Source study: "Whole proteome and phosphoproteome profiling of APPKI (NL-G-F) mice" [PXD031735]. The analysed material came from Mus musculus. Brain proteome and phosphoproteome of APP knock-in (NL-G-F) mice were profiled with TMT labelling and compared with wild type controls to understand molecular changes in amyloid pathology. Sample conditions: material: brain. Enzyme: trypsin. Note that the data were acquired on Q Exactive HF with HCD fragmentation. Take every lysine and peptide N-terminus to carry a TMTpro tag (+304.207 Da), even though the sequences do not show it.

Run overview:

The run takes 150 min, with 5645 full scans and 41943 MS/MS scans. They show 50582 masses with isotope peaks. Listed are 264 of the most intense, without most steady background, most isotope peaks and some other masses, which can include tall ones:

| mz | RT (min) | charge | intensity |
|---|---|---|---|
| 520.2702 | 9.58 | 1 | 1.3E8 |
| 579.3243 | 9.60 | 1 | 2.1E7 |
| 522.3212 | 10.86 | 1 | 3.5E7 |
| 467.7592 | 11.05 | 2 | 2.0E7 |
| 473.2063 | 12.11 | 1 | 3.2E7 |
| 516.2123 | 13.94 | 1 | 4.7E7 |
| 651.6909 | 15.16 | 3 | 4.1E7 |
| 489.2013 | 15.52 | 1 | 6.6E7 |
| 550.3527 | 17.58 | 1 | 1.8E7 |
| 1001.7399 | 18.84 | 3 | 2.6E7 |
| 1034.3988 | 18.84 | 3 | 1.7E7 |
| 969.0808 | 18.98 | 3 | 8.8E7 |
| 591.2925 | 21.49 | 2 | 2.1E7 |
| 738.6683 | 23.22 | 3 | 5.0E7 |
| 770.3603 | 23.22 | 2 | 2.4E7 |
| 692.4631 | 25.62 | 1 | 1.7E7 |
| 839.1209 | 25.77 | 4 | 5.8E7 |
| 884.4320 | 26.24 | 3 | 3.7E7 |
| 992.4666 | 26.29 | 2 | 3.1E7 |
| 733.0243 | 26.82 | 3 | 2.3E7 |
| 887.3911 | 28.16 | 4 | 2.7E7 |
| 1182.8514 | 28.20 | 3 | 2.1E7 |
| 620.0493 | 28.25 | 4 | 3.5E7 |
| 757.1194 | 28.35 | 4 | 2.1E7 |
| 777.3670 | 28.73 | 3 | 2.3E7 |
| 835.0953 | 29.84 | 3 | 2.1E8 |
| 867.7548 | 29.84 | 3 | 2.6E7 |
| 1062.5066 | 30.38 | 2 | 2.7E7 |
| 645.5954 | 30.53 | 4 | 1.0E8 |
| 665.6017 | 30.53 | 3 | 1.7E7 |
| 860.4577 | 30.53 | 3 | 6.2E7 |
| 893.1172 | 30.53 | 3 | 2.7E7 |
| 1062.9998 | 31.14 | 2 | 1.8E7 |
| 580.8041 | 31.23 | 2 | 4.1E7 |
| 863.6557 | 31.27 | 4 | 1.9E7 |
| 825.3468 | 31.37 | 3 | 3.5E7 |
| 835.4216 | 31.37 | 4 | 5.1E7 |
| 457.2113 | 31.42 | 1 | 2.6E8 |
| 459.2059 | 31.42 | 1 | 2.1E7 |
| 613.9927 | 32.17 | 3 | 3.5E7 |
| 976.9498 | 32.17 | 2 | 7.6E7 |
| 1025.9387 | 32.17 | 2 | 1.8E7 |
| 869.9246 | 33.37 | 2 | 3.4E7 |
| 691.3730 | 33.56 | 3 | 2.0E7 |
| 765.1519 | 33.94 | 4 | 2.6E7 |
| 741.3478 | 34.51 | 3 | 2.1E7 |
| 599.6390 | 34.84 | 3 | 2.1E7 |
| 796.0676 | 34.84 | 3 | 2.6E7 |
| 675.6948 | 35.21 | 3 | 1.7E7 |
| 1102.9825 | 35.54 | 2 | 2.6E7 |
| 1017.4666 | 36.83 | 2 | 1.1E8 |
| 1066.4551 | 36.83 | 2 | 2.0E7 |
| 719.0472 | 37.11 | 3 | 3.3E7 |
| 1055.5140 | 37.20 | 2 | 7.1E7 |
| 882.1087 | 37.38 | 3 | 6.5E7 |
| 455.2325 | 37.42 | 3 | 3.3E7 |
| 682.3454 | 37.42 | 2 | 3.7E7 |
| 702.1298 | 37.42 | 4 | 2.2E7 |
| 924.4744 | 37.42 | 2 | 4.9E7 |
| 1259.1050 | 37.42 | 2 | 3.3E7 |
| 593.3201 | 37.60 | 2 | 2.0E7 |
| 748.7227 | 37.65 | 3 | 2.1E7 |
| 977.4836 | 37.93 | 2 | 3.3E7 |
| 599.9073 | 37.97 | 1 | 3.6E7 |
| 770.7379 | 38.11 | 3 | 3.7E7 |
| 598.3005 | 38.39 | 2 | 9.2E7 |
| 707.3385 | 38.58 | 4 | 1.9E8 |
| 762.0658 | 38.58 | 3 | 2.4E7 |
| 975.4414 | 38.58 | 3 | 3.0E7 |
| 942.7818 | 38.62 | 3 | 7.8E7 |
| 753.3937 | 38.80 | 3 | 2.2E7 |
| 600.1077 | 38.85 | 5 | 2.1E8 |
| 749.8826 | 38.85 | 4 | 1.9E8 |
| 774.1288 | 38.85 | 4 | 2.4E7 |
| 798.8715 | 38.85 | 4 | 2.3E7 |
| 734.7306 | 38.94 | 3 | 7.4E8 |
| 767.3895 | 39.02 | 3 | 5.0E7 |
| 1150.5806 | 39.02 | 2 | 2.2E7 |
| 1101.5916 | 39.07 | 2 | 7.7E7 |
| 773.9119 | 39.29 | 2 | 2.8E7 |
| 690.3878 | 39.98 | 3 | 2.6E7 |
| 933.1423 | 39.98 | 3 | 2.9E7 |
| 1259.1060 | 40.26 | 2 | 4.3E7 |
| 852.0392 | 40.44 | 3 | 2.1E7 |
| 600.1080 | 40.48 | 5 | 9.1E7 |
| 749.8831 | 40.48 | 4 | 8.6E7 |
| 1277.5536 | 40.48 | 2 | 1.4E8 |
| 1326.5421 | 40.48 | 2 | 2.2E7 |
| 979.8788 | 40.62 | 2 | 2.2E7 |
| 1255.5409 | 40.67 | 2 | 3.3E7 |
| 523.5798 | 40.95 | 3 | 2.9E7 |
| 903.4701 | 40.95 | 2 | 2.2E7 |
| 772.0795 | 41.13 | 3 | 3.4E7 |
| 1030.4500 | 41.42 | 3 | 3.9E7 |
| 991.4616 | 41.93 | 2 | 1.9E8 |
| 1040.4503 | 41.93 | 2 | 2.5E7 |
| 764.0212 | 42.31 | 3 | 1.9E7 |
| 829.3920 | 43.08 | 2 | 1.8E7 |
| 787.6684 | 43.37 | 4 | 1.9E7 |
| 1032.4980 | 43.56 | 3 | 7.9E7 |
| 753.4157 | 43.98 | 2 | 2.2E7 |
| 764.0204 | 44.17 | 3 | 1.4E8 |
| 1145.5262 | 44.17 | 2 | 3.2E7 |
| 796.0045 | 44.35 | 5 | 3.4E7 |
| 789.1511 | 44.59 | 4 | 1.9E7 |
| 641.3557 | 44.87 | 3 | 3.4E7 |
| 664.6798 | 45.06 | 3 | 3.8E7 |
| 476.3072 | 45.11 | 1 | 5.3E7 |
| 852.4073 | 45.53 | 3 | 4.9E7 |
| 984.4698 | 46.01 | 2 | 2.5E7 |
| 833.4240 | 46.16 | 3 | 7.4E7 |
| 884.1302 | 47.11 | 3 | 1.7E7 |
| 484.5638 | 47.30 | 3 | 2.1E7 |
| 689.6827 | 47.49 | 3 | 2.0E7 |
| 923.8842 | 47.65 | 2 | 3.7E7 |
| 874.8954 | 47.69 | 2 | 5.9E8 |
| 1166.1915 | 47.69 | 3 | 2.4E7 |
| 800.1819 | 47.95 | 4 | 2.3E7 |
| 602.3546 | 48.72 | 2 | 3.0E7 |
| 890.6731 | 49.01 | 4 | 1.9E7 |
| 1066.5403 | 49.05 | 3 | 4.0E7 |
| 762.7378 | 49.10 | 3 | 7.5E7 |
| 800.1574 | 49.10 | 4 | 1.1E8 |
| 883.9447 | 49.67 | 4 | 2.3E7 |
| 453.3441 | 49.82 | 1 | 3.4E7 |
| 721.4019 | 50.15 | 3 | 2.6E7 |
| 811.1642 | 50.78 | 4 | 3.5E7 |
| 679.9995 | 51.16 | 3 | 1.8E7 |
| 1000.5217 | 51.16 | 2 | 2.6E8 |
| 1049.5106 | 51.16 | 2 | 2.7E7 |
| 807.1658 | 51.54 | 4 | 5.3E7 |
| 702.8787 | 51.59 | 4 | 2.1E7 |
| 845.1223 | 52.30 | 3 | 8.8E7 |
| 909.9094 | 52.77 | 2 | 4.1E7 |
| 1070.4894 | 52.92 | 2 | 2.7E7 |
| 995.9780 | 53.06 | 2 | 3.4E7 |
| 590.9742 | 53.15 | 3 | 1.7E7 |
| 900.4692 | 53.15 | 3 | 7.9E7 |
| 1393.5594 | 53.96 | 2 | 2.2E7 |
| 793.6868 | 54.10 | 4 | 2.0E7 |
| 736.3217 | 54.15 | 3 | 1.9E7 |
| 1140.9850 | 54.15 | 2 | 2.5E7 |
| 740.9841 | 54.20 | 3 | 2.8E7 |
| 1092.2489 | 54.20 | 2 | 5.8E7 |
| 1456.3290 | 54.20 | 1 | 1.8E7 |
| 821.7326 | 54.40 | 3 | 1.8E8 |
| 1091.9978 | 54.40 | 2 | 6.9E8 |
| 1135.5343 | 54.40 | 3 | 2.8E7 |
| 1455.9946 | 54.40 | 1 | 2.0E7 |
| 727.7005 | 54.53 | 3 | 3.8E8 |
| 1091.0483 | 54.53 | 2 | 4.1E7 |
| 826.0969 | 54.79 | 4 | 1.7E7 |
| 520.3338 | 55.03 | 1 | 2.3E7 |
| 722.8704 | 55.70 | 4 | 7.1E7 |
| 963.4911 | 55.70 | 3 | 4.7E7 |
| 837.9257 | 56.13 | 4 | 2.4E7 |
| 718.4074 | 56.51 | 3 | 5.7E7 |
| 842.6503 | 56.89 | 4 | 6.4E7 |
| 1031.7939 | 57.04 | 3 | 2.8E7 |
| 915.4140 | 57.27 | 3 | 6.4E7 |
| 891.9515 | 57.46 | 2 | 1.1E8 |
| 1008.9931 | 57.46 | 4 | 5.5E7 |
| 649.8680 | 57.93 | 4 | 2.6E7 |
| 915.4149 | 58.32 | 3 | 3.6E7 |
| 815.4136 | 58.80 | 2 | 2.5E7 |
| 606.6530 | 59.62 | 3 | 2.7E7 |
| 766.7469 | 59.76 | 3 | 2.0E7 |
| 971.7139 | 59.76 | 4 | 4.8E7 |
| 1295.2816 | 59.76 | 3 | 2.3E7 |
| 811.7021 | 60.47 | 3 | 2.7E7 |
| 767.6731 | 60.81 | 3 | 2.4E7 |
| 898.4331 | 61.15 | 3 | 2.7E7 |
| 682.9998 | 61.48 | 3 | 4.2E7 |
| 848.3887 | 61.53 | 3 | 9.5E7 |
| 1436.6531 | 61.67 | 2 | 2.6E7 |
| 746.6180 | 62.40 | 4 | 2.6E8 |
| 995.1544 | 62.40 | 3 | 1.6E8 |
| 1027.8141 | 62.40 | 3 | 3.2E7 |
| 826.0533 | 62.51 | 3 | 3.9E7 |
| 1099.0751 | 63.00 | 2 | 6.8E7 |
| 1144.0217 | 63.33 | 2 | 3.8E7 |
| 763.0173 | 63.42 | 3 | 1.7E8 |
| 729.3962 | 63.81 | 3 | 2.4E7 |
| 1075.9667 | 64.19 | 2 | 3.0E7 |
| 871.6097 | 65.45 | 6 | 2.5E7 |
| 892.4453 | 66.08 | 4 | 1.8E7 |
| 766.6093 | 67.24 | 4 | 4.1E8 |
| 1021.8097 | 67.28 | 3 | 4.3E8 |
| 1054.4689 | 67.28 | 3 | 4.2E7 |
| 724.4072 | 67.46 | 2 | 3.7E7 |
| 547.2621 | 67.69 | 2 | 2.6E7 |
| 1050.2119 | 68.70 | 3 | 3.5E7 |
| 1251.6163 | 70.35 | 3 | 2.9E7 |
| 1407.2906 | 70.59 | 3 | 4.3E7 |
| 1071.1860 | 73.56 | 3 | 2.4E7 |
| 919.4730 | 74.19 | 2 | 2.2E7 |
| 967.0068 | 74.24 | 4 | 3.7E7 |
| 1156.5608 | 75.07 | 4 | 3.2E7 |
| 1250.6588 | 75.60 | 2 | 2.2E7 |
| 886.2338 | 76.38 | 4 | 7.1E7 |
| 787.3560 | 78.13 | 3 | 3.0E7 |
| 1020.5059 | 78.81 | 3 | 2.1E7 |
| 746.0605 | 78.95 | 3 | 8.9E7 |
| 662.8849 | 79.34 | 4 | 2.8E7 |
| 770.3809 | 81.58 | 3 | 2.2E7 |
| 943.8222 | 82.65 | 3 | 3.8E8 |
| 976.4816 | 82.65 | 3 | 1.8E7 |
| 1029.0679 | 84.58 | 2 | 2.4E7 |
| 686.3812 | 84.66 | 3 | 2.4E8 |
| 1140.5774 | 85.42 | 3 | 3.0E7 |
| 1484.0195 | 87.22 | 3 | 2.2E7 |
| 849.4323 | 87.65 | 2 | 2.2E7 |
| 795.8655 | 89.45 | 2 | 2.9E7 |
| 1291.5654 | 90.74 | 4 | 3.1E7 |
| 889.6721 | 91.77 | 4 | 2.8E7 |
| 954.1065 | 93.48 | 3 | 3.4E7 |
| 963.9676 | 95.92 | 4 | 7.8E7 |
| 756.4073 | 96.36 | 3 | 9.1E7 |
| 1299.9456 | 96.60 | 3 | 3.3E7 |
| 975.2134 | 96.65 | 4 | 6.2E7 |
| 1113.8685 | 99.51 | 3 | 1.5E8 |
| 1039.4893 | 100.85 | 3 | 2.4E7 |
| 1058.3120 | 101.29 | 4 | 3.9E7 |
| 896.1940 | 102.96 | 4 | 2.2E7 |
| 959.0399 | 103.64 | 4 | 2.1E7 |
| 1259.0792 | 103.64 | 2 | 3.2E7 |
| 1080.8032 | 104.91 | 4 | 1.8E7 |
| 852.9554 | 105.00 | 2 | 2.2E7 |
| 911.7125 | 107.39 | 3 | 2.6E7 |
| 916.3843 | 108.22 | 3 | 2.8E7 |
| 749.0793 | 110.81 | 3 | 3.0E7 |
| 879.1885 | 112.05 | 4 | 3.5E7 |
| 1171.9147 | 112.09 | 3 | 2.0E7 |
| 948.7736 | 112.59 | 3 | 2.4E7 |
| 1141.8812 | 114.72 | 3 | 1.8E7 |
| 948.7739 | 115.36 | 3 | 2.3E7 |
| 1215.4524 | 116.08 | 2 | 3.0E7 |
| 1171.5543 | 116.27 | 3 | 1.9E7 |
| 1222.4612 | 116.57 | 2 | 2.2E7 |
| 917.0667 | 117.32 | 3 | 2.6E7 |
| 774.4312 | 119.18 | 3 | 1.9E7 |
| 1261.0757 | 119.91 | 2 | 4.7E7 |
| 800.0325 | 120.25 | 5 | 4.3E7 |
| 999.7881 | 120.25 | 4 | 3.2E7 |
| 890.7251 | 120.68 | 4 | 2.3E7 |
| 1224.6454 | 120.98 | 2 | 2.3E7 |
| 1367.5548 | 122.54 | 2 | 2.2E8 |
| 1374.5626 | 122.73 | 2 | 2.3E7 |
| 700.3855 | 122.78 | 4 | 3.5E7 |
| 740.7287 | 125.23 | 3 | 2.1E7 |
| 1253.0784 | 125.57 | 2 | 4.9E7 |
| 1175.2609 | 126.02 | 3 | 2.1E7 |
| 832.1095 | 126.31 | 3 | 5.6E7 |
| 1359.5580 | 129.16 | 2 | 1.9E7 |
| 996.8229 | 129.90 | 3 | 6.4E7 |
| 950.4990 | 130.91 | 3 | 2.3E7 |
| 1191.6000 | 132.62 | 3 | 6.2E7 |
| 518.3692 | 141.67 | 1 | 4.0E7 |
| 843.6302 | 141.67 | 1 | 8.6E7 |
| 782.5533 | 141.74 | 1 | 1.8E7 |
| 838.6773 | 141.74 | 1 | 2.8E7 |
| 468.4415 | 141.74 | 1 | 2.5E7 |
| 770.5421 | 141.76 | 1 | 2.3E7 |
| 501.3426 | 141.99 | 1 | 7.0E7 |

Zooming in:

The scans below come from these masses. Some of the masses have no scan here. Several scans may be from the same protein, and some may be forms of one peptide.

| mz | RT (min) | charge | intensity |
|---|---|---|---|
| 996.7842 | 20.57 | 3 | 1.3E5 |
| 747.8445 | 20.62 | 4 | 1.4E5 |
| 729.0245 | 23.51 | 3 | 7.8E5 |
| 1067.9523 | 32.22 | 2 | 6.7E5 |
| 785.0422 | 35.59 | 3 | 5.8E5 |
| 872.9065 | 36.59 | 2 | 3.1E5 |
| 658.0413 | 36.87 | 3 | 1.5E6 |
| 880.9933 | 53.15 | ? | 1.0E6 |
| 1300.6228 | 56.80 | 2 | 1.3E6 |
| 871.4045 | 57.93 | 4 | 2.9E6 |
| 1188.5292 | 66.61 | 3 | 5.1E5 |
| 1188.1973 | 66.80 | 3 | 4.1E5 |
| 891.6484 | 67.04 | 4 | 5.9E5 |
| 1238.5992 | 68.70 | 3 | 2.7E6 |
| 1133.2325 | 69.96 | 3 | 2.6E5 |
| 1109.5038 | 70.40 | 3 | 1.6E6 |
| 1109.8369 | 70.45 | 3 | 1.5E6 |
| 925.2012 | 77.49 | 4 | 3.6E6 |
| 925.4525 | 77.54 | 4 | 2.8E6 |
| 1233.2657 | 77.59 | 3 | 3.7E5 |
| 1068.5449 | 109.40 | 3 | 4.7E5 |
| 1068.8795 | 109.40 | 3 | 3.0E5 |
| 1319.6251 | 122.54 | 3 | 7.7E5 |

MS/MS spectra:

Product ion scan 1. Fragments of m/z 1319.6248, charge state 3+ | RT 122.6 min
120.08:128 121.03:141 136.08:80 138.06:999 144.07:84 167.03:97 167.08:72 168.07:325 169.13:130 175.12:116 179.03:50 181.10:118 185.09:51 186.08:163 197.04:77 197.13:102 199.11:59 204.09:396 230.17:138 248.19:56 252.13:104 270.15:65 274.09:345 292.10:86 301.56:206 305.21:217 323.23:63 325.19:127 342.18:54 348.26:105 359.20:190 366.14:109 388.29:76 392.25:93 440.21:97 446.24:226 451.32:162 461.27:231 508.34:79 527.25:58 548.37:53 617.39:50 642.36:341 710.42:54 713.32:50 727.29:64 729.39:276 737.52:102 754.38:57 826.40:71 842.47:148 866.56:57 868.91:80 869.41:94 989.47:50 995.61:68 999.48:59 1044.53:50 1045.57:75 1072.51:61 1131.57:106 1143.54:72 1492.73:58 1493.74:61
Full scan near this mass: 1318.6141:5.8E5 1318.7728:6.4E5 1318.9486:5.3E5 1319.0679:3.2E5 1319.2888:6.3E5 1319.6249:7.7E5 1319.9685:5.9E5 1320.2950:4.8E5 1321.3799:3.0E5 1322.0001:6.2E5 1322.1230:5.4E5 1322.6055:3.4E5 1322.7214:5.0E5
Leading candidate: SS[Phospho]PGLYT[Phospho]APVQDSLQPTAVSPTYSSDISPVSPSR as its M+1 isotope
Match confidence: possible, 50%
Next best: SS[Phospho]PGLYTAPVQDSLQPTAVS[Phospho]PTYSSDISPVSPSR as its M+1 isotope (unlikely, 20%); SS[Phospho]PGLYTAPVQDS[Phospho]LQPTAVSPTYSSDISPVSPSR as its M+1 isotope (unlikely, 5%)
Protein: Synaptopodin (Synpo, Q8CC35), if the peptide is right
Labelled peaks (best match): 136.08 Imm-Y; 175.12 y1; 252.13 internal PTA-H2O; 270.15 internal PTA; 305.21 whole tag; 325.19 internal PVQ; 342.18 y3-NH3; 359.20 y3; 392.25 b1; 440.21 internal PVQD; 446.24 y4; 461.27 b2-H3PO4; 527.25 internal PVQDS; 642.36 y6; 713.32 b4; 729.39 y7; 826.40 b5; 842.47 y8; 989.47 b6; 1044.53 y10; 1072.51 b7-H3PO4; 1131.57 y11; 1143.54 b8-H3PO4; 1492.73 y14; 1493.74 y14 iso1

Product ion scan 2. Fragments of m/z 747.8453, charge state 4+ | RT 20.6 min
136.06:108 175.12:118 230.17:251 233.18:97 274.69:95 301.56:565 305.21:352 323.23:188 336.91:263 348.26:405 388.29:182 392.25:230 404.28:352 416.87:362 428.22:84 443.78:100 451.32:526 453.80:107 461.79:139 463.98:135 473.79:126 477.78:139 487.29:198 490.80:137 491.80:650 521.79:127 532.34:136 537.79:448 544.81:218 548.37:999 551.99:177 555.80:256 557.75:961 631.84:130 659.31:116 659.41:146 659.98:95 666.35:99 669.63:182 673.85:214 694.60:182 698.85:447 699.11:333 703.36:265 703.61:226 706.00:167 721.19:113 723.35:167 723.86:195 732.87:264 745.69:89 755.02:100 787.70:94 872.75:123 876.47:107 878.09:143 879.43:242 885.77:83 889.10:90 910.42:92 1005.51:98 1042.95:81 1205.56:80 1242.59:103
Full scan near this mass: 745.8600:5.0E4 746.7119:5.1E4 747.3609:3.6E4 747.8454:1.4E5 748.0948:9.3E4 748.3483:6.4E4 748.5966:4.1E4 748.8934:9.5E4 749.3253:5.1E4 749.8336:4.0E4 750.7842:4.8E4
Leading candidate: VQSQEETRS[Phospho]DEEDRAS[Phospho]EPK
Match confidence: probable, 90%
Next best: VQSQEET[Phospho]RSDEEDRAS[Phospho]EPK (unlikely, 10%)
Protein: Zinc finger CCCH domain-containing protein 18 (Zc3h18, Q0P678)
Labelled peaks (best match): 274.69 y2++; 305.21 whole tag; 404.28 b1; 451.32 y1; 487.29 y6-H3PO4++; 532.34 b2; 544.81 y7-H3PO4++; 548.37 y2; 631.84 b8++; 659.41 y3-H2O; 666.35 b9-H3PO4++; 673.85 y9-H3PO4++; 723.35 p-H3PO4++++; 723.86 b10-H3PO4++; 876.47 b5; 910.42 b13-H3PO4++; 1005.51 b6

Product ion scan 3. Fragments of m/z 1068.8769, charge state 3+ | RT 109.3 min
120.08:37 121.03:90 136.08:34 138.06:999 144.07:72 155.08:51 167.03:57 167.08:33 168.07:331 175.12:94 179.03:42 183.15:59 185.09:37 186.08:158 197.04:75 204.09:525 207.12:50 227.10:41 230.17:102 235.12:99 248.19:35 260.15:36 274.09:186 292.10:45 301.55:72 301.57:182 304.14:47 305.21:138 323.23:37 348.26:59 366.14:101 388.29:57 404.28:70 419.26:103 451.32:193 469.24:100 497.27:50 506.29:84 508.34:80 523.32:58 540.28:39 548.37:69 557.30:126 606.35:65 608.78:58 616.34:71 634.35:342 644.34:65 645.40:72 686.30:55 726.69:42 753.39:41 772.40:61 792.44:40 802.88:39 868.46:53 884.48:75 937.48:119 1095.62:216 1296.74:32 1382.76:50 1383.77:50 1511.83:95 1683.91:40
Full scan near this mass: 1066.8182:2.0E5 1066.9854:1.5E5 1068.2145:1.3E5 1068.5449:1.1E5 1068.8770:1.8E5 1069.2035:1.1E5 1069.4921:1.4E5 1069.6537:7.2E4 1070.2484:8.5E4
Leading candidate: NSQPHS[Phospho]PTSSLTAGASSLPLLQSPPSTR as its M+2 isotope
Match confidence: probable, 90%
Protein: Angiomotin (Amot, Q8VHG2)
Labelled peaks: 175.12 y1; 305.21 whole tag; 419.26 b1; 469.24 b6-H3PO4++; 506.29 b2; 540.28 y5-NH3; 557.30 y5; 606.35 a3; 616.34 b3-H2O; 634.35 b3; 644.34 y6; 772.40 y7; 868.46 b5; 937.48 b6-H3PO4; 1095.62 y10; 1382.76 y13; 1383.77 y13 iso1

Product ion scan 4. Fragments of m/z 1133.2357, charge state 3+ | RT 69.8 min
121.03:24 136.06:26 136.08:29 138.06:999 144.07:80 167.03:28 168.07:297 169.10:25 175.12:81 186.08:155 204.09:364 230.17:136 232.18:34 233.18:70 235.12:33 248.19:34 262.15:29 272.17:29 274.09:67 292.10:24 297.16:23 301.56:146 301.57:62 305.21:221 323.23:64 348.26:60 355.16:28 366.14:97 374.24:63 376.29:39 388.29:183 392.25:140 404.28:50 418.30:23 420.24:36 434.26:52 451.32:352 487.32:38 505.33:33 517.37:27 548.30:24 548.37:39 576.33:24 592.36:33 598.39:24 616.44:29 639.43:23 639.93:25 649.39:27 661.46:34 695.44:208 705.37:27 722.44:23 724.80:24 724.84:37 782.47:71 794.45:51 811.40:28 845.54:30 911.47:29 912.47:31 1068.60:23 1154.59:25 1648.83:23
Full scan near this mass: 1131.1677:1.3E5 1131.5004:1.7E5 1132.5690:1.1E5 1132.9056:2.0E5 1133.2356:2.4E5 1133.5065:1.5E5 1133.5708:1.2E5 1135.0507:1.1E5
Leading candidate: SISGTSTSEKPNSM[Oxidation]DT[Phospho]ANTSPFK as its M+2 isotope
Match confidence: possible, 40%
Next best: SISGTSTSEKPNS[Phospho]M[Oxidation]DTANTSPFK as its M+2 isotope (unlikely, 30%); SISGTS[Phospho]TSEKPNSM[Oxidation]DTANTSPFK as its M+2 isotope (unlikely, 5%); SISGT[Phospho]STSEKPNSM[Oxidation]DTANTSPFK as its M+2 isotope (unlikely, 5%)
Protein: RAS protein activator like 2 (Rasal2, E9PW37)
Labelled peaks (best match): 305.21 whole tag; 392.25 b1; 451.32 y1; 487.32 b2-H2O; 505.33 b2; 592.36 b3; 598.39 y2; 649.39 b4; 695.44 y3; 782.47 y4; 1068.60 y7; 1154.59 b9

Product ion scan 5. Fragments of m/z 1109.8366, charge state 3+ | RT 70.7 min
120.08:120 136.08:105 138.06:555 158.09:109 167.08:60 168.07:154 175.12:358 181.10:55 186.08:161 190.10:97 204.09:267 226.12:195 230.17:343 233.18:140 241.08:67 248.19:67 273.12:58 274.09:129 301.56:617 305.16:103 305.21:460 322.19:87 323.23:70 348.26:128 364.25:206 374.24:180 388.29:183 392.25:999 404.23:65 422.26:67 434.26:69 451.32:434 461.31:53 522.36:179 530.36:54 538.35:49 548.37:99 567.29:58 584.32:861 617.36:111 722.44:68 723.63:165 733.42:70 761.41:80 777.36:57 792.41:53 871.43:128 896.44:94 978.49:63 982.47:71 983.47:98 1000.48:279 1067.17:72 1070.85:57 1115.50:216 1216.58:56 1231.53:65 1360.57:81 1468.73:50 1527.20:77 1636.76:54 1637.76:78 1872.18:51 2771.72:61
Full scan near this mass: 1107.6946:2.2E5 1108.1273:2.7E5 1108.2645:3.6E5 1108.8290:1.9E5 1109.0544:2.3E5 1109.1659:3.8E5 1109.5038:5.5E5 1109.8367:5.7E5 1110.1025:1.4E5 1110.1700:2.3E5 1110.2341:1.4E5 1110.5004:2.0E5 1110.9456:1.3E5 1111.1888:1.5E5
Leading candidate: SPQGSS[Phospho]ESTSSDKEDDEATDYVFR as its M+2 isotope
Match confidence: possible, 60%
Next best: SPQGSSES[Phospho]TSSDKEDDEATDYVFR as its M+2 isotope (unlikely, 15%)
Protein: Small G protein signaling modulator 1 (Sgsm1, Q8BPQ7), if the peptide is right
Labelled peaks (best match): 120.08 Imm-F; 136.08 Imm-Y; 158.09 y1-NH3; 175.12 y1; 226.12 internal PQ; 273.12 internal QGS; 305.16 y2-NH3; 305.21 whole tag; 322.19 y2; 364.25 a1; 392.25 b1; 404.23 y3-NH3; 461.31 a2; 567.29 y4-NH3; 584.32 y4; 617.36 b3; 733.42 a5; 761.41 b5; 792.41 internal DKED; 871.43 y7; 896.44 y12++; 982.47 y8-H2O; 983.47 y8-H2O iso1; 1000.48 y8; 1115.50 y9; 1527.20 b23-H3PO4++

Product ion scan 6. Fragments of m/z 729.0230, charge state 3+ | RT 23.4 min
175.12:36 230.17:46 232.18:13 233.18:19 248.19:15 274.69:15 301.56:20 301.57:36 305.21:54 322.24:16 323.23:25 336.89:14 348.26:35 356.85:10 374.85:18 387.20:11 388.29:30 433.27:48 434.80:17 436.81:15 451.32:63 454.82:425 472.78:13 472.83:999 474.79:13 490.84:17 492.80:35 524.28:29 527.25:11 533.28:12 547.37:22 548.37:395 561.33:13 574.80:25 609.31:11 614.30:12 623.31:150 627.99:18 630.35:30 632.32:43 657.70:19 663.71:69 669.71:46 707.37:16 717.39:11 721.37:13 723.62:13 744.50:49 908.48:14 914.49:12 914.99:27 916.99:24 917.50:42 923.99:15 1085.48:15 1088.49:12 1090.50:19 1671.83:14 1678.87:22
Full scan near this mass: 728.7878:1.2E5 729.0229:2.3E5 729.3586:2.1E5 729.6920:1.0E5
Leading candidate: QQS[Phospho]SSSRES[Phospho]PVPK
Match confidence: possible, 55%
Next best: QQSS[Phospho]SSRES[Phospho]PVPK (unlikely, 20%); QQSSS[Phospho]SRES[Phospho]PVPK (unlikely, 10%); QQSSSS[Phospho]RES[Phospho]PVPK (unlikely, 10%)
Protein: RAS protein activator like 2 (Rasal2, E9PW37)
Labelled peaks (best match): 274.69 y2++; 305.21 whole tag; 433.27 b1; 451.32 y1; 524.28 b7-H3PO4++; 548.37 y2; 561.33 b2; 630.35 b3-H3PO4; 717.39 b4-H3PO4; 744.50 y4

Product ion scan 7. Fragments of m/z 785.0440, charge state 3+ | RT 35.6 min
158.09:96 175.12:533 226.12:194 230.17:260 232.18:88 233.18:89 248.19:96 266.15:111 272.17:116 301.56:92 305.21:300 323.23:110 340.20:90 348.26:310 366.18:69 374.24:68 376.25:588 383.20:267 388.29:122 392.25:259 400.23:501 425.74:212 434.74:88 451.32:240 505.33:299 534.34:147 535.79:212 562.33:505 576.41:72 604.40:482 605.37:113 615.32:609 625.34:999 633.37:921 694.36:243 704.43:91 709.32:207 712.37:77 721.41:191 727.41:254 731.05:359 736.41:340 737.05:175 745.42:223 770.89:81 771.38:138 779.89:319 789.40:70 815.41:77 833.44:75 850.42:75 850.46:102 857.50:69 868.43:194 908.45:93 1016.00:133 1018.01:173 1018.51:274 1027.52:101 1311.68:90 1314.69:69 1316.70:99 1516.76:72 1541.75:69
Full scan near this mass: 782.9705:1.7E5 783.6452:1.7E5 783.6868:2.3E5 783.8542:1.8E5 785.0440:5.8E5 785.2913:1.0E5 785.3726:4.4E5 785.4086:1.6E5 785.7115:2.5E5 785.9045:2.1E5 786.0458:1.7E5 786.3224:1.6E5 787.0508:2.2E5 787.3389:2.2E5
Leading candidate: AWAPPASSM[Oxidation]ADRS[Phospho]PQPQR
Match confidence: likely, 75%
Next best: AWAPPAS[Phospho]SM[Oxidation]ADRSPQPQR (unlikely, 10%); AWAPPASS[Phospho]M[Oxidation]ADRSPQPQR (unlikely, 5%)
Protein: Synaptopodin (Synpo, Q8CC35)
Labelled peaks (best match): 158.09 y1-NH3; 175.12 y1; 226.12 internal PQ; 266.15 internal APP; 305.21 whole tag; 348.26 a1; 376.25 b1; 383.20 y3-NH3; 400.23 y3; 425.74 y7-H3PO4++; 534.34 a2; 562.33 b2; 605.37 a3; 625.34 y5; 633.37 b3; 694.36 y6-H3PO4; 850.46 y7-H3PO4

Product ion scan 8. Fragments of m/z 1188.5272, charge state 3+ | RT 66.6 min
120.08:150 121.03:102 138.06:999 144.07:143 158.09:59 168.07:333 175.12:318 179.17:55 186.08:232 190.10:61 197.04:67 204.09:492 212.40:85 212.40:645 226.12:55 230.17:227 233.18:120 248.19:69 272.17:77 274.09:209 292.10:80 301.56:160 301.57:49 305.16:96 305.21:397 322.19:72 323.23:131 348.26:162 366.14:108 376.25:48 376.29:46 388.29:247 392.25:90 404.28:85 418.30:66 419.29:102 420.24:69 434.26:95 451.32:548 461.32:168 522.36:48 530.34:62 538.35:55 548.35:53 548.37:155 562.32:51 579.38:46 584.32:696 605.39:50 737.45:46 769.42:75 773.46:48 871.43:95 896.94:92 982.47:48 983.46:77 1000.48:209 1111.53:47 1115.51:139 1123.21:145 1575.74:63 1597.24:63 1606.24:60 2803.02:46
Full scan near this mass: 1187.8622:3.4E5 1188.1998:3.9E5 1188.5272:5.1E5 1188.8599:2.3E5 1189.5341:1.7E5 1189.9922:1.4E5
Leading candidate: RSPQGS[Phospho]S[Phospho]ESTSSDKEDDEATDYVFR as its M+2 isotope
Match confidence: unlikely, 10%
Next best: RSPQGS[Phospho]SESTSS[Phospho]DKEDDEATDYVFR as its M+2 isotope (unlikely, 10%); RSPQGSS[Phospho]ESTSS[Phospho]DKEDDEATDYVFR as its M+2 isotope (unlikely, 10%); RSPQGS[Phospho]SES[Phospho]TSSDKEDDEATDYVFR as its M+2 isotope (unlikely, 10%)
Protein: Small G protein signaling modulator 1 (Sgsm1, Q8BPQ7), if the peptide is right
Labelled peaks (best match): 120.08 Imm-F; 158.09 y1-NH3; 175.12 y1; 305.16 y2-NH3; 305.21 whole tag; 322.19 y2; 461.32 b1; 530.34 b2-H2O; 548.35 b2; 584.32 y4; 773.46 b4; 871.43 y7; 982.47 y8-H2O; 983.46 y8-H2O iso1; 1000.48 y8; 1115.51 y9

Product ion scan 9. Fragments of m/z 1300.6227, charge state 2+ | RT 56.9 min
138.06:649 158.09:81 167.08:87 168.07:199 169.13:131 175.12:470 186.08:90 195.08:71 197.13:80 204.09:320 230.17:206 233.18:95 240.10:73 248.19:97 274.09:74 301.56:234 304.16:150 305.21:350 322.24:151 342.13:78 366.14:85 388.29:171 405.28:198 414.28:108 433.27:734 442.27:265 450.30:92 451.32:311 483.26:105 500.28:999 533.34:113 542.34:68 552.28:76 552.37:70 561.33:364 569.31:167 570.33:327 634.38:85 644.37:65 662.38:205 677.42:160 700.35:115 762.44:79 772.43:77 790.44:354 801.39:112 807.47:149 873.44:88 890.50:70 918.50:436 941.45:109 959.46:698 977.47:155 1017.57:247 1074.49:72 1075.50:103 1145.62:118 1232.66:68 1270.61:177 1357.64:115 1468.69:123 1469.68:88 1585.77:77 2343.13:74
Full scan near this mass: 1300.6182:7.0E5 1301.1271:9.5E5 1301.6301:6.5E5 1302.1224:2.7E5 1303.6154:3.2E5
Leading candidate: QQTQQVQSPVDSATMS[Phospho]PVER
Match confidence: confident, 99%
Protein: RAS protein activator like 2 (Rasal2, E9PW37)
Labelled peaks: 158.09 y1-NH3; 169.13 internal PV-CO; 175.12 y1; 197.13 internal PV; 304.16 y2; 305.21 whole tag; 405.28 a1; 433.27 b1; 483.26 y4-NH3; 500.28 y4; 533.34 a2; 561.33 b2; 569.31 y5-H3PO4; 634.38 a3; 644.37 b3-H2O; 662.38 b3; 700.35 y6-H3PO4; 762.44 a4; 772.43 b4-H2O; 790.44 b4; 801.39 y7-H3PO4; 890.50 a5; 918.50 b5; 959.46 y9-H3PO4; 1017.57 b6; 1074.49 y10-H3PO4; 1145.62 b7; 1232.66 b8; 1270.61 y12-H3PO4; 1357.64 y13-H3PO4

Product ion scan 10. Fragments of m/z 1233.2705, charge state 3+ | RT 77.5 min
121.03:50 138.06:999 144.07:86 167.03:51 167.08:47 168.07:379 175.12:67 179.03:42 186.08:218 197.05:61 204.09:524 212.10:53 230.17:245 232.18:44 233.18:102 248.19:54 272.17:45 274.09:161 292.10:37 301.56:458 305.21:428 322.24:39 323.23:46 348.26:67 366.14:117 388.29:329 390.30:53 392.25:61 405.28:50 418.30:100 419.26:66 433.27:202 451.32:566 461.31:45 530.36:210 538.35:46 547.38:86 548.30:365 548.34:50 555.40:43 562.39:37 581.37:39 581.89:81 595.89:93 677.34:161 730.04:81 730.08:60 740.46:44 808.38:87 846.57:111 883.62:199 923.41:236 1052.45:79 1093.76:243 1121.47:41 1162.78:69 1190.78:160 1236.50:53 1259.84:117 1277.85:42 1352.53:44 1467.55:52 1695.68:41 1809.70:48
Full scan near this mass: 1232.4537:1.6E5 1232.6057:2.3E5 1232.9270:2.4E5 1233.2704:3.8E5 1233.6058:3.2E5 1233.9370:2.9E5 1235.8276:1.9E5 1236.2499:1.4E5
Leading candidate: QDEMDES[Phospho]DDDLDDKPS[Phospho]PIKK as its M+1 isotope
Match confidence: confident, 99%
Protein: Arf-GAP with SH3 domain, ANK repeat and PH domain-containing protein 1 (Asap1, Q9QWY8)
Labelled peaks: 305.21 whole tag; 405.28 a1; 433.27 b1; 451.32 y1; 547.38 y4++; 548.30 b2; 581.89 y5-H3PO4++; 677.34 b3; 808.38 b4; 846.57 y7-H3PO4++; 883.62 y2; 923.41 b5; 1052.45 b6; 1093.76 y4; 1121.47 b7-H3PO4; 1162.78 y5-H3PO4; 1236.50 b8-H3PO4; 1259.84 y6-H3PO4; 1809.70 b13-H3PO4

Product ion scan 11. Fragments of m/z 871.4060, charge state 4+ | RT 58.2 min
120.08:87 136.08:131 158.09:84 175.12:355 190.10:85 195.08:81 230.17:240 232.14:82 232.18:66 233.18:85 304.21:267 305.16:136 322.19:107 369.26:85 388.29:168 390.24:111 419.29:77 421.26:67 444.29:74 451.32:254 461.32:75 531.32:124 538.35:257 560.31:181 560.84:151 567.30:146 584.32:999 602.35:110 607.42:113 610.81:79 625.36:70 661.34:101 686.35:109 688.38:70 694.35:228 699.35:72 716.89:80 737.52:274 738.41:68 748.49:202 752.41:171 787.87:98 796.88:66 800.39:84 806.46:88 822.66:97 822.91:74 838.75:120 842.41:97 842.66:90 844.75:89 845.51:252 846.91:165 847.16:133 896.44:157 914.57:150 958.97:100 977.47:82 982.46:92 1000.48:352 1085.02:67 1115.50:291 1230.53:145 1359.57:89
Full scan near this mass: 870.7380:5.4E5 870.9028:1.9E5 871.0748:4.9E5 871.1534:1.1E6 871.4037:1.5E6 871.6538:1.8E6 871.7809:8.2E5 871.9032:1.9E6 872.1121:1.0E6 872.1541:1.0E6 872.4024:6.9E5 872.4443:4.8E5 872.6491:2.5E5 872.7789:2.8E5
Leading candidate: RSPQGSSESTS[Phospho]SDKEDDEATDYVFR as its M+1 isotope
Match confidence: possible, 50%
Next best: RSPQGSSESTSS[Phospho]DKEDDEATDYVFR as its M+1 isotope (possible, 45%); RSPQGSSEST[Phospho]SSDKEDDEATDYVFR as its M+1 isotope (unlikely, 5%)
Protein: Small G protein signaling modulator 1 (Sgsm1, Q8BPQ7)
Labelled peaks (best match): 120.08 Imm-F; 136.08 Imm-Y; 158.09 y1-NH3; 175.12 y1; 305.16 y2-NH3; 322.19 y2; 421.26 y3; 461.32 b1; 531.32 b2-NH3; 567.30 b8++; 584.32 y4; 610.81 b9++; 661.34 b10++; 699.35 y5; 796.88 b13-H3PO4++; 800.39 y6; 896.44 y12++; 982.46 y8-H2O; 1000.48 y8; 1115.50 y9; 1230.53 y10; 1359.57 y11

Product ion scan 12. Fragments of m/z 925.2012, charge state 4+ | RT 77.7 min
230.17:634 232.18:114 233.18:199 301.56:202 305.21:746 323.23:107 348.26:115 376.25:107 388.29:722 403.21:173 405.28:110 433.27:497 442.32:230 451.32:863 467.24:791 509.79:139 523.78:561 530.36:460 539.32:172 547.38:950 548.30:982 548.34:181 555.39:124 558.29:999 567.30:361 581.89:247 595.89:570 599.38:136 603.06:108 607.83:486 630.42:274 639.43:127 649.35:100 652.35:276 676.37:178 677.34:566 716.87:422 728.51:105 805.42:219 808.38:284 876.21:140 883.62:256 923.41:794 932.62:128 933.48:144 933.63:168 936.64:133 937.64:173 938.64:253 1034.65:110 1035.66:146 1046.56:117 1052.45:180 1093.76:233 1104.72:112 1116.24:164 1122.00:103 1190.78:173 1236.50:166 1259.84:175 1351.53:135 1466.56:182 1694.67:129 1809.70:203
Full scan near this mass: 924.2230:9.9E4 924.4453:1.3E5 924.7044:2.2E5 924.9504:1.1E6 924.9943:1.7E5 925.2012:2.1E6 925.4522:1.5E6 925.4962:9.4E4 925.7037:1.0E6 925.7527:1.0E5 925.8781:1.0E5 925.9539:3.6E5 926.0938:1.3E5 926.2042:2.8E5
Leading candidate: QDEMDES[Phospho]DDDLDDKPS[Phospho]PIKK as its M+1 isotope
Match confidence: confident, 99%
Protein: Arf-GAP with SH3 domain, ANK repeat and PH domain-containing protein 1 (Asap1, Q9QWY8)
Labelled peaks: 305.21 whole tag; 405.28 a1; 433.27 b1; 442.32 y2++; 451.32 y1; 547.38 y4++; 548.30 b2; 581.89 y5-H3PO4++; 630.42 y6-H3PO4++; 649.35 a3; 677.34 b3; 808.38 b4; 883.62 y2; 923.41 b5; 1052.45 b6; 1093.76 y4; 1236.50 b8-H3PO4; 1259.84 y6-H3PO4; 1351.53 b9-H3PO4; 1466.56 b10-H3PO4; 1694.67 b12-H3PO4; 1809.70 b13-H3PO4

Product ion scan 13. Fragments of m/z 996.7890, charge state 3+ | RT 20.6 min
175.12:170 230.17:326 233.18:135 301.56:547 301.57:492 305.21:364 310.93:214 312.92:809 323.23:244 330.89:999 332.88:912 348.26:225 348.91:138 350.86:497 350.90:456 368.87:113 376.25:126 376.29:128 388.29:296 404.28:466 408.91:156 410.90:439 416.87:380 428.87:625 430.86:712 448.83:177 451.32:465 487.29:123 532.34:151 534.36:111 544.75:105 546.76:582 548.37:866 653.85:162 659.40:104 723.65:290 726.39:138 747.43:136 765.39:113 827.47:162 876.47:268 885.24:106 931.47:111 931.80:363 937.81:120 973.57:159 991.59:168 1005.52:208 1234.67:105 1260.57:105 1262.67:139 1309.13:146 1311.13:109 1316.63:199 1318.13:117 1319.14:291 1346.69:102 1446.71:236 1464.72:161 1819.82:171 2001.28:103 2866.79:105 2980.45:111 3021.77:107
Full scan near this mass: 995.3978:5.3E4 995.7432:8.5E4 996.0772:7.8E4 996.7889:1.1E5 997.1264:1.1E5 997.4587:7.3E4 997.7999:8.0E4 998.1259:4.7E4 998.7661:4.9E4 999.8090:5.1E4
Same neutral mass as scan 2, in a different charge state and at about the same time. The peaks in common include that scan's b1, b2, b5, b6, y1 and y2.
Leading candidate: VQSQEETRS[Phospho]DEEDRAS[Phospho]EPK
Match confidence: probable, 90%
Next best: VQSQEET[Phospho]RSDEEDRAS[Phospho]EPK (unlikely, 10%)
Protein: Zinc finger CCCH domain-containing protein 18 (Zc3h18, Q0P678)
Labelled peaks (best match): 305.21 whole tag; 376.29 a1; 404.28 b1; 451.32 y1; 487.29 y6-H3PO4++; 532.34 b2; 548.37 y2; 659.40 y3-H2O; 747.43 b4; 876.47 b5; 973.57 y6-H3PO4; 1005.52 b6; 1234.67 a8; 1262.67 b8; 1346.69 y9-H3PO4; 1446.71 b10-H3PO4; 1819.82 b13-H3PO4

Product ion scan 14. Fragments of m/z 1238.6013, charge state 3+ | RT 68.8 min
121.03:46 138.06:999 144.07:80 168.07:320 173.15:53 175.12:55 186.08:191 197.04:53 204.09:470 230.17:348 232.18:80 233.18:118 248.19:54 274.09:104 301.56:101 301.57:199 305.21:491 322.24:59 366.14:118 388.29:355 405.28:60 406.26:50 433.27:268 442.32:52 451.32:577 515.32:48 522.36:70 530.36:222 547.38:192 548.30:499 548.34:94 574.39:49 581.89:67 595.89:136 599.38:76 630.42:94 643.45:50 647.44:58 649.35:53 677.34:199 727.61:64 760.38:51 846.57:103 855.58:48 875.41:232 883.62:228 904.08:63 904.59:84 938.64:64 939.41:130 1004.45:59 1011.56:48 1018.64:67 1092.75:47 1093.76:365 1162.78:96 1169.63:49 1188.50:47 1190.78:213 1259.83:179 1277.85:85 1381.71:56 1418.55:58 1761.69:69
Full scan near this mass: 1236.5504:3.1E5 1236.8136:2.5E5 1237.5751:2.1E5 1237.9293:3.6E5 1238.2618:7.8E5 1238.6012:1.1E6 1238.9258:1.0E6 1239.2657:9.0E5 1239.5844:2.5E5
Leading candidate: QDEM[Oxidation]DES[Phospho]DDDLDDKPS[Phospho]PIKK as its M+1 isotope
Match confidence: confident, 99%
Protein: Arf-GAP with SH3 domain, ANK repeat and PH domain-containing protein 1 (Asap1, Q9QWY8)
Labelled peaks: 305.21 whole tag; 405.28 a1; 433.27 b1; 442.32 y2++; 451.32 y1; 547.38 y4++; 548.30 b2; 581.89 y5-H3PO4++; 630.42 y6-H3PO4++; 643.45 internal PIK; 649.35 a3; 677.34 b3; 760.38 b4-CH4SO; 846.57 y7-H3PO4++; 875.41 b5-CH4SO; 883.62 y2; 904.08 y8-H3PO4++; 904.59 y8-H3PO4++ iso1; 939.41 b5; 1004.45 b6-CH4SO; 1093.76 y4; 1162.78 y5-H3PO4; 1259.83 y6-H3PO4

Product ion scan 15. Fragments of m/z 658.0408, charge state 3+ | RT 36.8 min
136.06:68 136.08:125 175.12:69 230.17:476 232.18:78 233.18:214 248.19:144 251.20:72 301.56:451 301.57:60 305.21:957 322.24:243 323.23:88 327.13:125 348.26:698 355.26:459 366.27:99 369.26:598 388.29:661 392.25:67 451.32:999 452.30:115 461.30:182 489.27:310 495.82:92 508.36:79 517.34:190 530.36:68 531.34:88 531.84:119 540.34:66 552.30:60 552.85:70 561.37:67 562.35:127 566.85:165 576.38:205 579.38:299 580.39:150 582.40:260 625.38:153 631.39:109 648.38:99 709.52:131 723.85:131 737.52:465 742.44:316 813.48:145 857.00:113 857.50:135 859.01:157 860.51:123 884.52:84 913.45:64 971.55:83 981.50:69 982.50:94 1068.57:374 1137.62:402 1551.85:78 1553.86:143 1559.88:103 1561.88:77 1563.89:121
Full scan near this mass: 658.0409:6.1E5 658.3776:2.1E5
Leading candidate: KPS[Phospho]SAAYQK
Match confidence: probable, 90%
Next best: KPSS[Phospho]AAYQK (unlikely, 10%)
Protein: Syndecan-2 (Sdc2, P43407)
Labelled peaks (best match): 136.08 Imm-Y; 305.21 whole tag; 369.26 b1++; 451.32 y1; 452.30 b3-H3PO4++; 495.82 b4-H3PO4++; 531.34 b5-H3PO4++; 561.37 y2-H2O; 562.35 y2-NH3; 566.85 b6-H3PO4++; 579.38 y2; 625.38 p-H3PO4+++; 648.38 b7-H3PO4++; 709.52 a1; 737.52 b1; 742.44 y3; 813.48 y4; 884.52 y5; 971.55 y6; 1137.62 y8-H3PO4

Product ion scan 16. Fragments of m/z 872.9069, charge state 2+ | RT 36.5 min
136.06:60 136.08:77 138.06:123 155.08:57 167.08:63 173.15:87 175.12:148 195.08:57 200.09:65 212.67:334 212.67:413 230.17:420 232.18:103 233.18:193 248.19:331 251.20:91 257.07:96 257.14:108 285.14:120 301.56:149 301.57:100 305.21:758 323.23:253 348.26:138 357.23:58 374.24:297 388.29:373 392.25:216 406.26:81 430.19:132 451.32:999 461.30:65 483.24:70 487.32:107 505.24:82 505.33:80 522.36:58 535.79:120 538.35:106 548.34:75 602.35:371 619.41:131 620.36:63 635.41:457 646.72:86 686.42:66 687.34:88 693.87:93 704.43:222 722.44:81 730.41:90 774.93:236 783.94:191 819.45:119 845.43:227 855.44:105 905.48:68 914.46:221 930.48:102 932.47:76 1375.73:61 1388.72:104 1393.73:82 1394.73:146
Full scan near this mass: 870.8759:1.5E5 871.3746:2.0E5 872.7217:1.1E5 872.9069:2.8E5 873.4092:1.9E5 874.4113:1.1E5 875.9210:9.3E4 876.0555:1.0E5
Leading candidate: S[Phospho]LDQDS[Phospho]PSK
Match confidence: confident, 99%
Protein: Bridge-like lipid transfer protein family member 1 (Bltp1, A2AAE1)
Labelled peaks: 305.21 whole tag; 451.32 y1; 487.32 b2-H3PO4; 538.35 y2; 602.35 b3-H3PO4; 635.41 y3; 704.43 y4-H3PO4; 730.41 b4-H3PO4; 819.45 y5-H3PO4; 845.43 b5-H3PO4

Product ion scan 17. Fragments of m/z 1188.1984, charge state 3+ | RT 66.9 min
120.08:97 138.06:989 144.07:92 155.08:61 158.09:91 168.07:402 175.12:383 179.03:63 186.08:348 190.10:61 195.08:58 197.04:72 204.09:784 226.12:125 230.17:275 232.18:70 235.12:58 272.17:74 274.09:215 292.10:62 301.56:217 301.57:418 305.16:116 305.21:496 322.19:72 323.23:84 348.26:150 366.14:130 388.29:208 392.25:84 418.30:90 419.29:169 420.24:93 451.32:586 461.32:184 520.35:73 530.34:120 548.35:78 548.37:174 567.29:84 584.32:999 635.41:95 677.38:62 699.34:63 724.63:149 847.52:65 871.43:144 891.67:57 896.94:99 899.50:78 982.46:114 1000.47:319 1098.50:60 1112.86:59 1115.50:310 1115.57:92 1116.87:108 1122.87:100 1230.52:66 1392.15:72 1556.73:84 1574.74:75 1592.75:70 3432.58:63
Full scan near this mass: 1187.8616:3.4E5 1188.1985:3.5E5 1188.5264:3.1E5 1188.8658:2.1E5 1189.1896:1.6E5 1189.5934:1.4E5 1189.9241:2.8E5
Leading candidate: RSPQGS[Phospho]SESTSS[Phospho]DKEDDEATDYVFR as its M+1 isotope
Match confidence: unlikely, 15%
Next best: RSPQGS[Phospho]SESTS[Phospho]SDKEDDEATDYVFR as its M+1 isotope (unlikely, 10%); RSPQGS[Phospho]SES[Phospho]TSSDKEDDEATDYVFR as its M+1 isotope (unlikely, 10%); RSPQGSS[Phospho]ESTSS[Phospho]DKEDDEATDYVFR as its M+1 isotope (unlikely, 10%)
Protein: Small G protein signaling modulator 1 (Sgsm1, Q8BPQ7), if the peptide is right
Labelled peaks (best match): 120.08 Imm-F; 158.09 y1-NH3; 175.12 y1; 305.16 y2-NH3; 305.21 whole tag; 322.19 y2; 461.32 b1; 520.35 a2; 530.34 b2-H2O; 548.35 b2; 567.29 y4-NH3; 584.32 y4; 677.38 internal DKE; 699.34 y5; 871.43 y7; 899.50 b6-H3PO4; 982.46 y8-H2O; 1000.47 y8; 1115.50 y9; 1115.57 b8-H3PO4; 1230.52 y10

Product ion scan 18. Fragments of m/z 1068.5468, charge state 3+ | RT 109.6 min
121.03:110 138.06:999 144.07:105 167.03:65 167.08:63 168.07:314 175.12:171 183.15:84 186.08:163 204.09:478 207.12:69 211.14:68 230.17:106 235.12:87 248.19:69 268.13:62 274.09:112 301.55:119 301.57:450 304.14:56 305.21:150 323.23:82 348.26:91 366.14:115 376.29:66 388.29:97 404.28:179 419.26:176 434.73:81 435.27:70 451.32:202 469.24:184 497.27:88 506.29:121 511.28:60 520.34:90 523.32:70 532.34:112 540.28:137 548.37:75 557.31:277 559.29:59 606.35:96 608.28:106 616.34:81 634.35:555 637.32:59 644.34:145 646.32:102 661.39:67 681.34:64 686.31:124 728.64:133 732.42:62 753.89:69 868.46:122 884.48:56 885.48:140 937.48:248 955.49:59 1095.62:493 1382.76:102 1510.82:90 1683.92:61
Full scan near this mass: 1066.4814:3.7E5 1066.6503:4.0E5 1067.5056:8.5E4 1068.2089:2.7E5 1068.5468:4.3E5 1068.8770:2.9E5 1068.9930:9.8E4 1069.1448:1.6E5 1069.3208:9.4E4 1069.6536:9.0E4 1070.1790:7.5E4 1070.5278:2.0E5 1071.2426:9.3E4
Leading candidate: NSQPHS[Phospho]PTSSLTAGASSLPLLQSPPSTR as its M+1 isotope
Match confidence: likely, 75%
Protein: Angiomotin (Amot, Q8VHG2), if the peptide is right
Labelled peaks: 175.12 y1; 305.21 whole tag; 419.26 b1; 434.73 b5++; 469.24 b6-H3PO4++; 506.29 b2; 540.28 y5-NH3; 557.31 y5; 606.35 a3; 608.28 b8-H2O++; 616.34 b3-H2O; 634.35 b3; 644.34 y6; 868.46 b5; 885.48 y8; 937.48 b6-H3PO4; 1095.62 y10; 1382.76 y13; 1510.82 y15

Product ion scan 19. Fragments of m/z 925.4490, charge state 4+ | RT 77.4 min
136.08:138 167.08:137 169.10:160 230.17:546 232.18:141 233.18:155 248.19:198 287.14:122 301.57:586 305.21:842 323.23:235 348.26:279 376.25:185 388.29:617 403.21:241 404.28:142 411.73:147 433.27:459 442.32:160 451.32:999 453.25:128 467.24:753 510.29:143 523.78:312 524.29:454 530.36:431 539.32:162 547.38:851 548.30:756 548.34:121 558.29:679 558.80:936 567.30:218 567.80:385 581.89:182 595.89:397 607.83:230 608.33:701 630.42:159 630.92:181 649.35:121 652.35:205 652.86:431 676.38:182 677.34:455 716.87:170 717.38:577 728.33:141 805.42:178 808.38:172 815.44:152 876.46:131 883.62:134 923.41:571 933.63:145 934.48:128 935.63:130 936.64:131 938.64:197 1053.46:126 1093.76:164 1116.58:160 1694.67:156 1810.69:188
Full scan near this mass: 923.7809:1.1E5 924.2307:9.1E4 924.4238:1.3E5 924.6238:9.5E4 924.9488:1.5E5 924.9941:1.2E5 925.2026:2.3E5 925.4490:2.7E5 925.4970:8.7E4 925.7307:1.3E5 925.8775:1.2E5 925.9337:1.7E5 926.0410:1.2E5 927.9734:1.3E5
Leading candidate: QDEMDES[Phospho]DDDLDDKPS[Phospho]PIKK as its M+2 isotope
Match confidence: confident, 99%
Protein: Arf-GAP with SH3 domain, ANK repeat and PH domain-containing protein 1 (Asap1, Q9QWY8)
Labelled peaks: 305.21 whole tag; 433.27 b1; 442.32 y2++; 451.32 y1; 547.38 y4++; 548.30 b2; 581.89 y5-H3PO4++; 630.42 y6-H3PO4++; 630.92 y6-H3PO4++ iso1; 649.35 a3; 677.34 b3; 808.38 b4; 883.62 y2; 923.41 b5; 1093.76 y4; 1694.67 b12-H3PO4

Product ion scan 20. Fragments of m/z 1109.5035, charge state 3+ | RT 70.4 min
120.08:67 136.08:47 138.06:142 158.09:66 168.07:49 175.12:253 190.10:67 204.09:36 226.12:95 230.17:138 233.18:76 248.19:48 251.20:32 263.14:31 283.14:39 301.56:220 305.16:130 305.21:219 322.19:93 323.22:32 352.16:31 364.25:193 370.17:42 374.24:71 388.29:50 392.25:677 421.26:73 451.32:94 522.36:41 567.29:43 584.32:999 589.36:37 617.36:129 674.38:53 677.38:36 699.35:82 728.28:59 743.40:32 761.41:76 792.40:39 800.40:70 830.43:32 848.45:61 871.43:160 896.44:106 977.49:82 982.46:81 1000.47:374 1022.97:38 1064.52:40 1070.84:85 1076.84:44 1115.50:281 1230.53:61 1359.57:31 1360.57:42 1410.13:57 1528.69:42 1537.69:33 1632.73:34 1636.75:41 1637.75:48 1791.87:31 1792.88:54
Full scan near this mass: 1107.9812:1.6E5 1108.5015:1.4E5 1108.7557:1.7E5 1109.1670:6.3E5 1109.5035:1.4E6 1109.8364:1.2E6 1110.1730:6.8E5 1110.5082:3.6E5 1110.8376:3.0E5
Leading candidate: SPQGSSESTS[Phospho]SDKEDDEATDYVFR as its M+1 isotope
Match confidence: possible, 40%
Next best: SPQGSSESTSS[Phospho]DKEDDEATDYVFR as its M+1 isotope (unlikely, 30%); SPQGSSEST[Phospho]SSDKEDDEATDYVFR as its M+1 isotope (unlikely, 25%)
Protein: Small G protein signaling modulator 1 (Sgsm1, Q8BPQ7)
Labelled peaks (best match): 120.08 Imm-F; 136.08 Imm-Y; 158.09 y1-NH3; 175.12 y1; 226.12 internal PQ; 263.14 internal YV; 283.14 internal PQG; 305.16 y2-NH3; 305.21 whole tag; 322.19 y2; 364.25 a1; 370.17 internal PQGS; 392.25 b1; 421.26 y3; 567.29 y4-NH3; 584.32 y4; 589.36 a3; 617.36 b3; 674.38 b4; 677.38 internal DKE; 699.35 y5; 743.40 b5-H2O; 761.41 b5; 792.40 internal DKED; 800.40 y6; 830.43 b6-H2O; 848.45 b6; 871.43 y7; 896.44 y12++; 977.49 b7; 982.46 y8-H2O; 1000.47 y8; 1064.52 b8; 1115.50 y9; 1230.53 y10; 1359.57 y11; 1360.57 y11 iso1; 1791.87 y12; 1792.88 y12 iso1

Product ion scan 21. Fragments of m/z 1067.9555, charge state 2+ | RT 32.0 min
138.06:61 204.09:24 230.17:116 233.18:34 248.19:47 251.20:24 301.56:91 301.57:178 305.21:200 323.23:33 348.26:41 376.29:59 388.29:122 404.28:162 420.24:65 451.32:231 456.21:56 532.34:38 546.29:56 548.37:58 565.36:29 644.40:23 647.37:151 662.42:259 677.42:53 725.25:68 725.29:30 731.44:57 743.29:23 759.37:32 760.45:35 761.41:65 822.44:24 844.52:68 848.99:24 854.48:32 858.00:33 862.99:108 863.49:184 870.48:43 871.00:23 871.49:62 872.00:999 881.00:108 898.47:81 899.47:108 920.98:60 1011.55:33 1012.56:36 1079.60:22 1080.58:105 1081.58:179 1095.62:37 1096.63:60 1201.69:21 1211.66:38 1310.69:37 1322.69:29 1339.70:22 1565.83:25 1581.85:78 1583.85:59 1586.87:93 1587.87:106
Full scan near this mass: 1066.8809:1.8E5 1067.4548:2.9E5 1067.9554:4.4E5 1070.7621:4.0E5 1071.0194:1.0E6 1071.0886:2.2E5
Leading candidate: unassigned

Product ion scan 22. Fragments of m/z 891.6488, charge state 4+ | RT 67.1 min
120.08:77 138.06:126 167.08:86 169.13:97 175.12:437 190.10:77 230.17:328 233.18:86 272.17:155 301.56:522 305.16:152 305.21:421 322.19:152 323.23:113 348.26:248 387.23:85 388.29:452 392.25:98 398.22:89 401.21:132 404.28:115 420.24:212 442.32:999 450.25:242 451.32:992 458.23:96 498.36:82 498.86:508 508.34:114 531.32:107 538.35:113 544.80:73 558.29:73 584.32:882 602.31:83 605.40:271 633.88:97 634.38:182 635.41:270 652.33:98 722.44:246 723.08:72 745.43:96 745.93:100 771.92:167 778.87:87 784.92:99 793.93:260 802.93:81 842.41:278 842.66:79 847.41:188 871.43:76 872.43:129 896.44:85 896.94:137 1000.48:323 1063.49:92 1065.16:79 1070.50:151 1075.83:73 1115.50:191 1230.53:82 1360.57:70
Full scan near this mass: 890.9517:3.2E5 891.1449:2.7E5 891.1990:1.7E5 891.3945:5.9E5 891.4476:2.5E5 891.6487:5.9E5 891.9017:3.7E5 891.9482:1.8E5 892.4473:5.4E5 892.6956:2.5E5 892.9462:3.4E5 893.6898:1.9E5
Leading candidate: RSPQGS[Phospho]SESTSS[Phospho]DKEDDEATDYVFR as its M+2 isotope
Match confidence: possible, 40%
Next best: RSPQGS[Phospho]SESTS[Phospho]SDKEDDEATDYVFR as its M+2 isotope (unlikely, 35%); RSPQGS[Phospho]SES[Phospho]TSSDKEDDEATDYVFR as its M+2 isotope (unlikely, 5%); RSPQGS[Phospho]SEST[Phospho]SSDKEDDEATDYVFR as its M+2 isotope (unlikely, 5%)
Protein: Small G protein signaling modulator 1 (Sgsm1, Q8BPQ7)
Labelled peaks (best match): 120.08 Imm-F; 175.12 y1; 305.16 y2-NH3; 305.21 whole tag; 322.19 y2; 387.23 b4++; 450.25 b6-H3PO4++; 531.32 b2-NH3; 558.29 b8-H3PO4++; 584.32 y4; 652.33 b10-H3PO4++; 871.43 y7; 872.43 y7 iso1; 896.44 y12++; 896.94 y12++ iso1; 1000.48 y8; 1115.50 y9; 1230.53 y10

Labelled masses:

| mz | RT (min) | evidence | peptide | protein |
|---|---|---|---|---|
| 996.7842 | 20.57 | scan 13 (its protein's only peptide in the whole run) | VQSQEETRS[Phospho]DEEDRAS[Phospho]EPK (site uncertain) | Zc3h18 (rests on one peptide) |
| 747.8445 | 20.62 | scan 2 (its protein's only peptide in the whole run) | VQSQEETRS[Phospho]DEEDRAS[Phospho]EPK (site uncertain) | Zc3h18 (rests on one peptide) |
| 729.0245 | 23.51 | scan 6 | QQS[Phospho]SSSRES[Phospho]PVPK (site uncertain) | Rasal2 |
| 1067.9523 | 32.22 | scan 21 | unknown | - |
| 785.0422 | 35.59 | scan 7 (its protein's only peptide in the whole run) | AWAPPASSM[Oxidation]ADRS[Phospho]PQPQR (site uncertain) | Synpo (rests on one peptide) |
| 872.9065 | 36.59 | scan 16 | S[Phospho]LDQDS[Phospho]PSK | Bltp1 |
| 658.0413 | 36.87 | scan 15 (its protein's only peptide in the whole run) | KPS[Phospho]SAAYQK (site uncertain) | Sdc2 (rests on one peptide) |
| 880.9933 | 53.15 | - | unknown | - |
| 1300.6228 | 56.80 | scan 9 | QQTQQVQSPVDSATMS[Phospho]PVER | Rasal2 |
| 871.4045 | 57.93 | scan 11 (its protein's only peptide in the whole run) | RSPQGSSESTS[Phospho]SDKEDDEATDYVFR as its M+1 isotope (site uncertain) | Sgsm1 (rests on one peptide) |
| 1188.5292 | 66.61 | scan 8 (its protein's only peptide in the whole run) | RSPQGS[Phospho]S[Phospho]ESTSSDKEDDEATDYVFR as its M+2 isotope (only a guess) | Sgsm1, if the peptide is right (rests on one peptide) |
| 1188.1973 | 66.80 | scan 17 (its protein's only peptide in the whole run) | RSPQGS[Phospho]SESTSS[Phospho]DKEDDEATDYVFR as its M+1 isotope (only a guess) | Sgsm1, if the peptide is right (rests on one peptide) |
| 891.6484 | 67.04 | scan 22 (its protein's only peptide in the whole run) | RSPQGS[Phospho]SESTSS[Phospho]DKEDDEATDYVFR as its M+2 isotope (site uncertain) | Sgsm1 (rests on one peptide) |
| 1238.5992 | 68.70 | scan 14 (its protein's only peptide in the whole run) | QDEM[Oxidation]DES[Phospho]DDDLDDKPS[Phospho]PIKK as its M+1 isotope | Asap1 (rests on one peptide) |
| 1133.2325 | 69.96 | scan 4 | SISGTSTSEKPNSM[Oxidation]DT[Phospho]ANTSPFK as its M+2 isotope (site uncertain) | Rasal2 |
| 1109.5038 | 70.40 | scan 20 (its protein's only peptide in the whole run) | SPQGSSESTS[Phospho]SDKEDDEATDYVFR as its M+1 isotope (site uncertain) | Sgsm1 (rests on one peptide) |
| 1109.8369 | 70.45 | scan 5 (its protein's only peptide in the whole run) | SPQGSS[Phospho]ESTSSDKEDDEATDYVFR as its M+2 isotope (uncertain) | Sgsm1, if the peptide is right (rests on one peptide) |
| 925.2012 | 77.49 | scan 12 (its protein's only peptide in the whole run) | QDEMDES[Phospho]DDDLDDKPS[Phospho]PIKK as its M+1 isotope | Asap1 (rests on one peptide) |
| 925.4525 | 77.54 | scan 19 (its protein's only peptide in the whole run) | QDEMDES[Phospho]DDDLDDKPS[Phospho]PIKK as its M+2 isotope | Asap1 (rests on one peptide) |
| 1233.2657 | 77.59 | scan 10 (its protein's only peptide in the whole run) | QDEMDES[Phospho]DDDLDDKPS[Phospho]PIKK as its M+1 isotope | Asap1 (rests on one peptide) |
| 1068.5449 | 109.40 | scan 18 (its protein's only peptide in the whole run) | NSQPHS[Phospho]PTSSLTAGASSLPLLQSPPSTR as its M+1 isotope (uncertain) | Amot, if the peptide is right (rests on one peptide) |
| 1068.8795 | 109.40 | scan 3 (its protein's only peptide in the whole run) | NSQPHS[Phospho]PTSSLTAGASSLPLLQSPPSTR as its M+2 isotope | Amot (rests on one peptide) |
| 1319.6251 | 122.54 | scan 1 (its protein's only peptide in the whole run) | SS[Phospho]PGLYT[Phospho]APVQDSLQPTAVSPTYSSDISPVSPSR as its M+1 isotope (only a guess) | Synpo, if the peptide is right (rests on one peptide) |

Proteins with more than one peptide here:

- Scans 4, 6 and 9: 3 peptides of RAS protein activator like 2 (Rasal2, E9PW37). These scans cover residues 163-185, 1067-1079 and 1086-1105 of its 1286 residues.
- Scans 11, 20 and 22: 2 peptides of Small G protein signaling modulator 1 (Sgsm1, Q8BPQ7). These scans cover residues 396-420 of its 1093 residues. Scans 5, 8 and 17 may belong here too.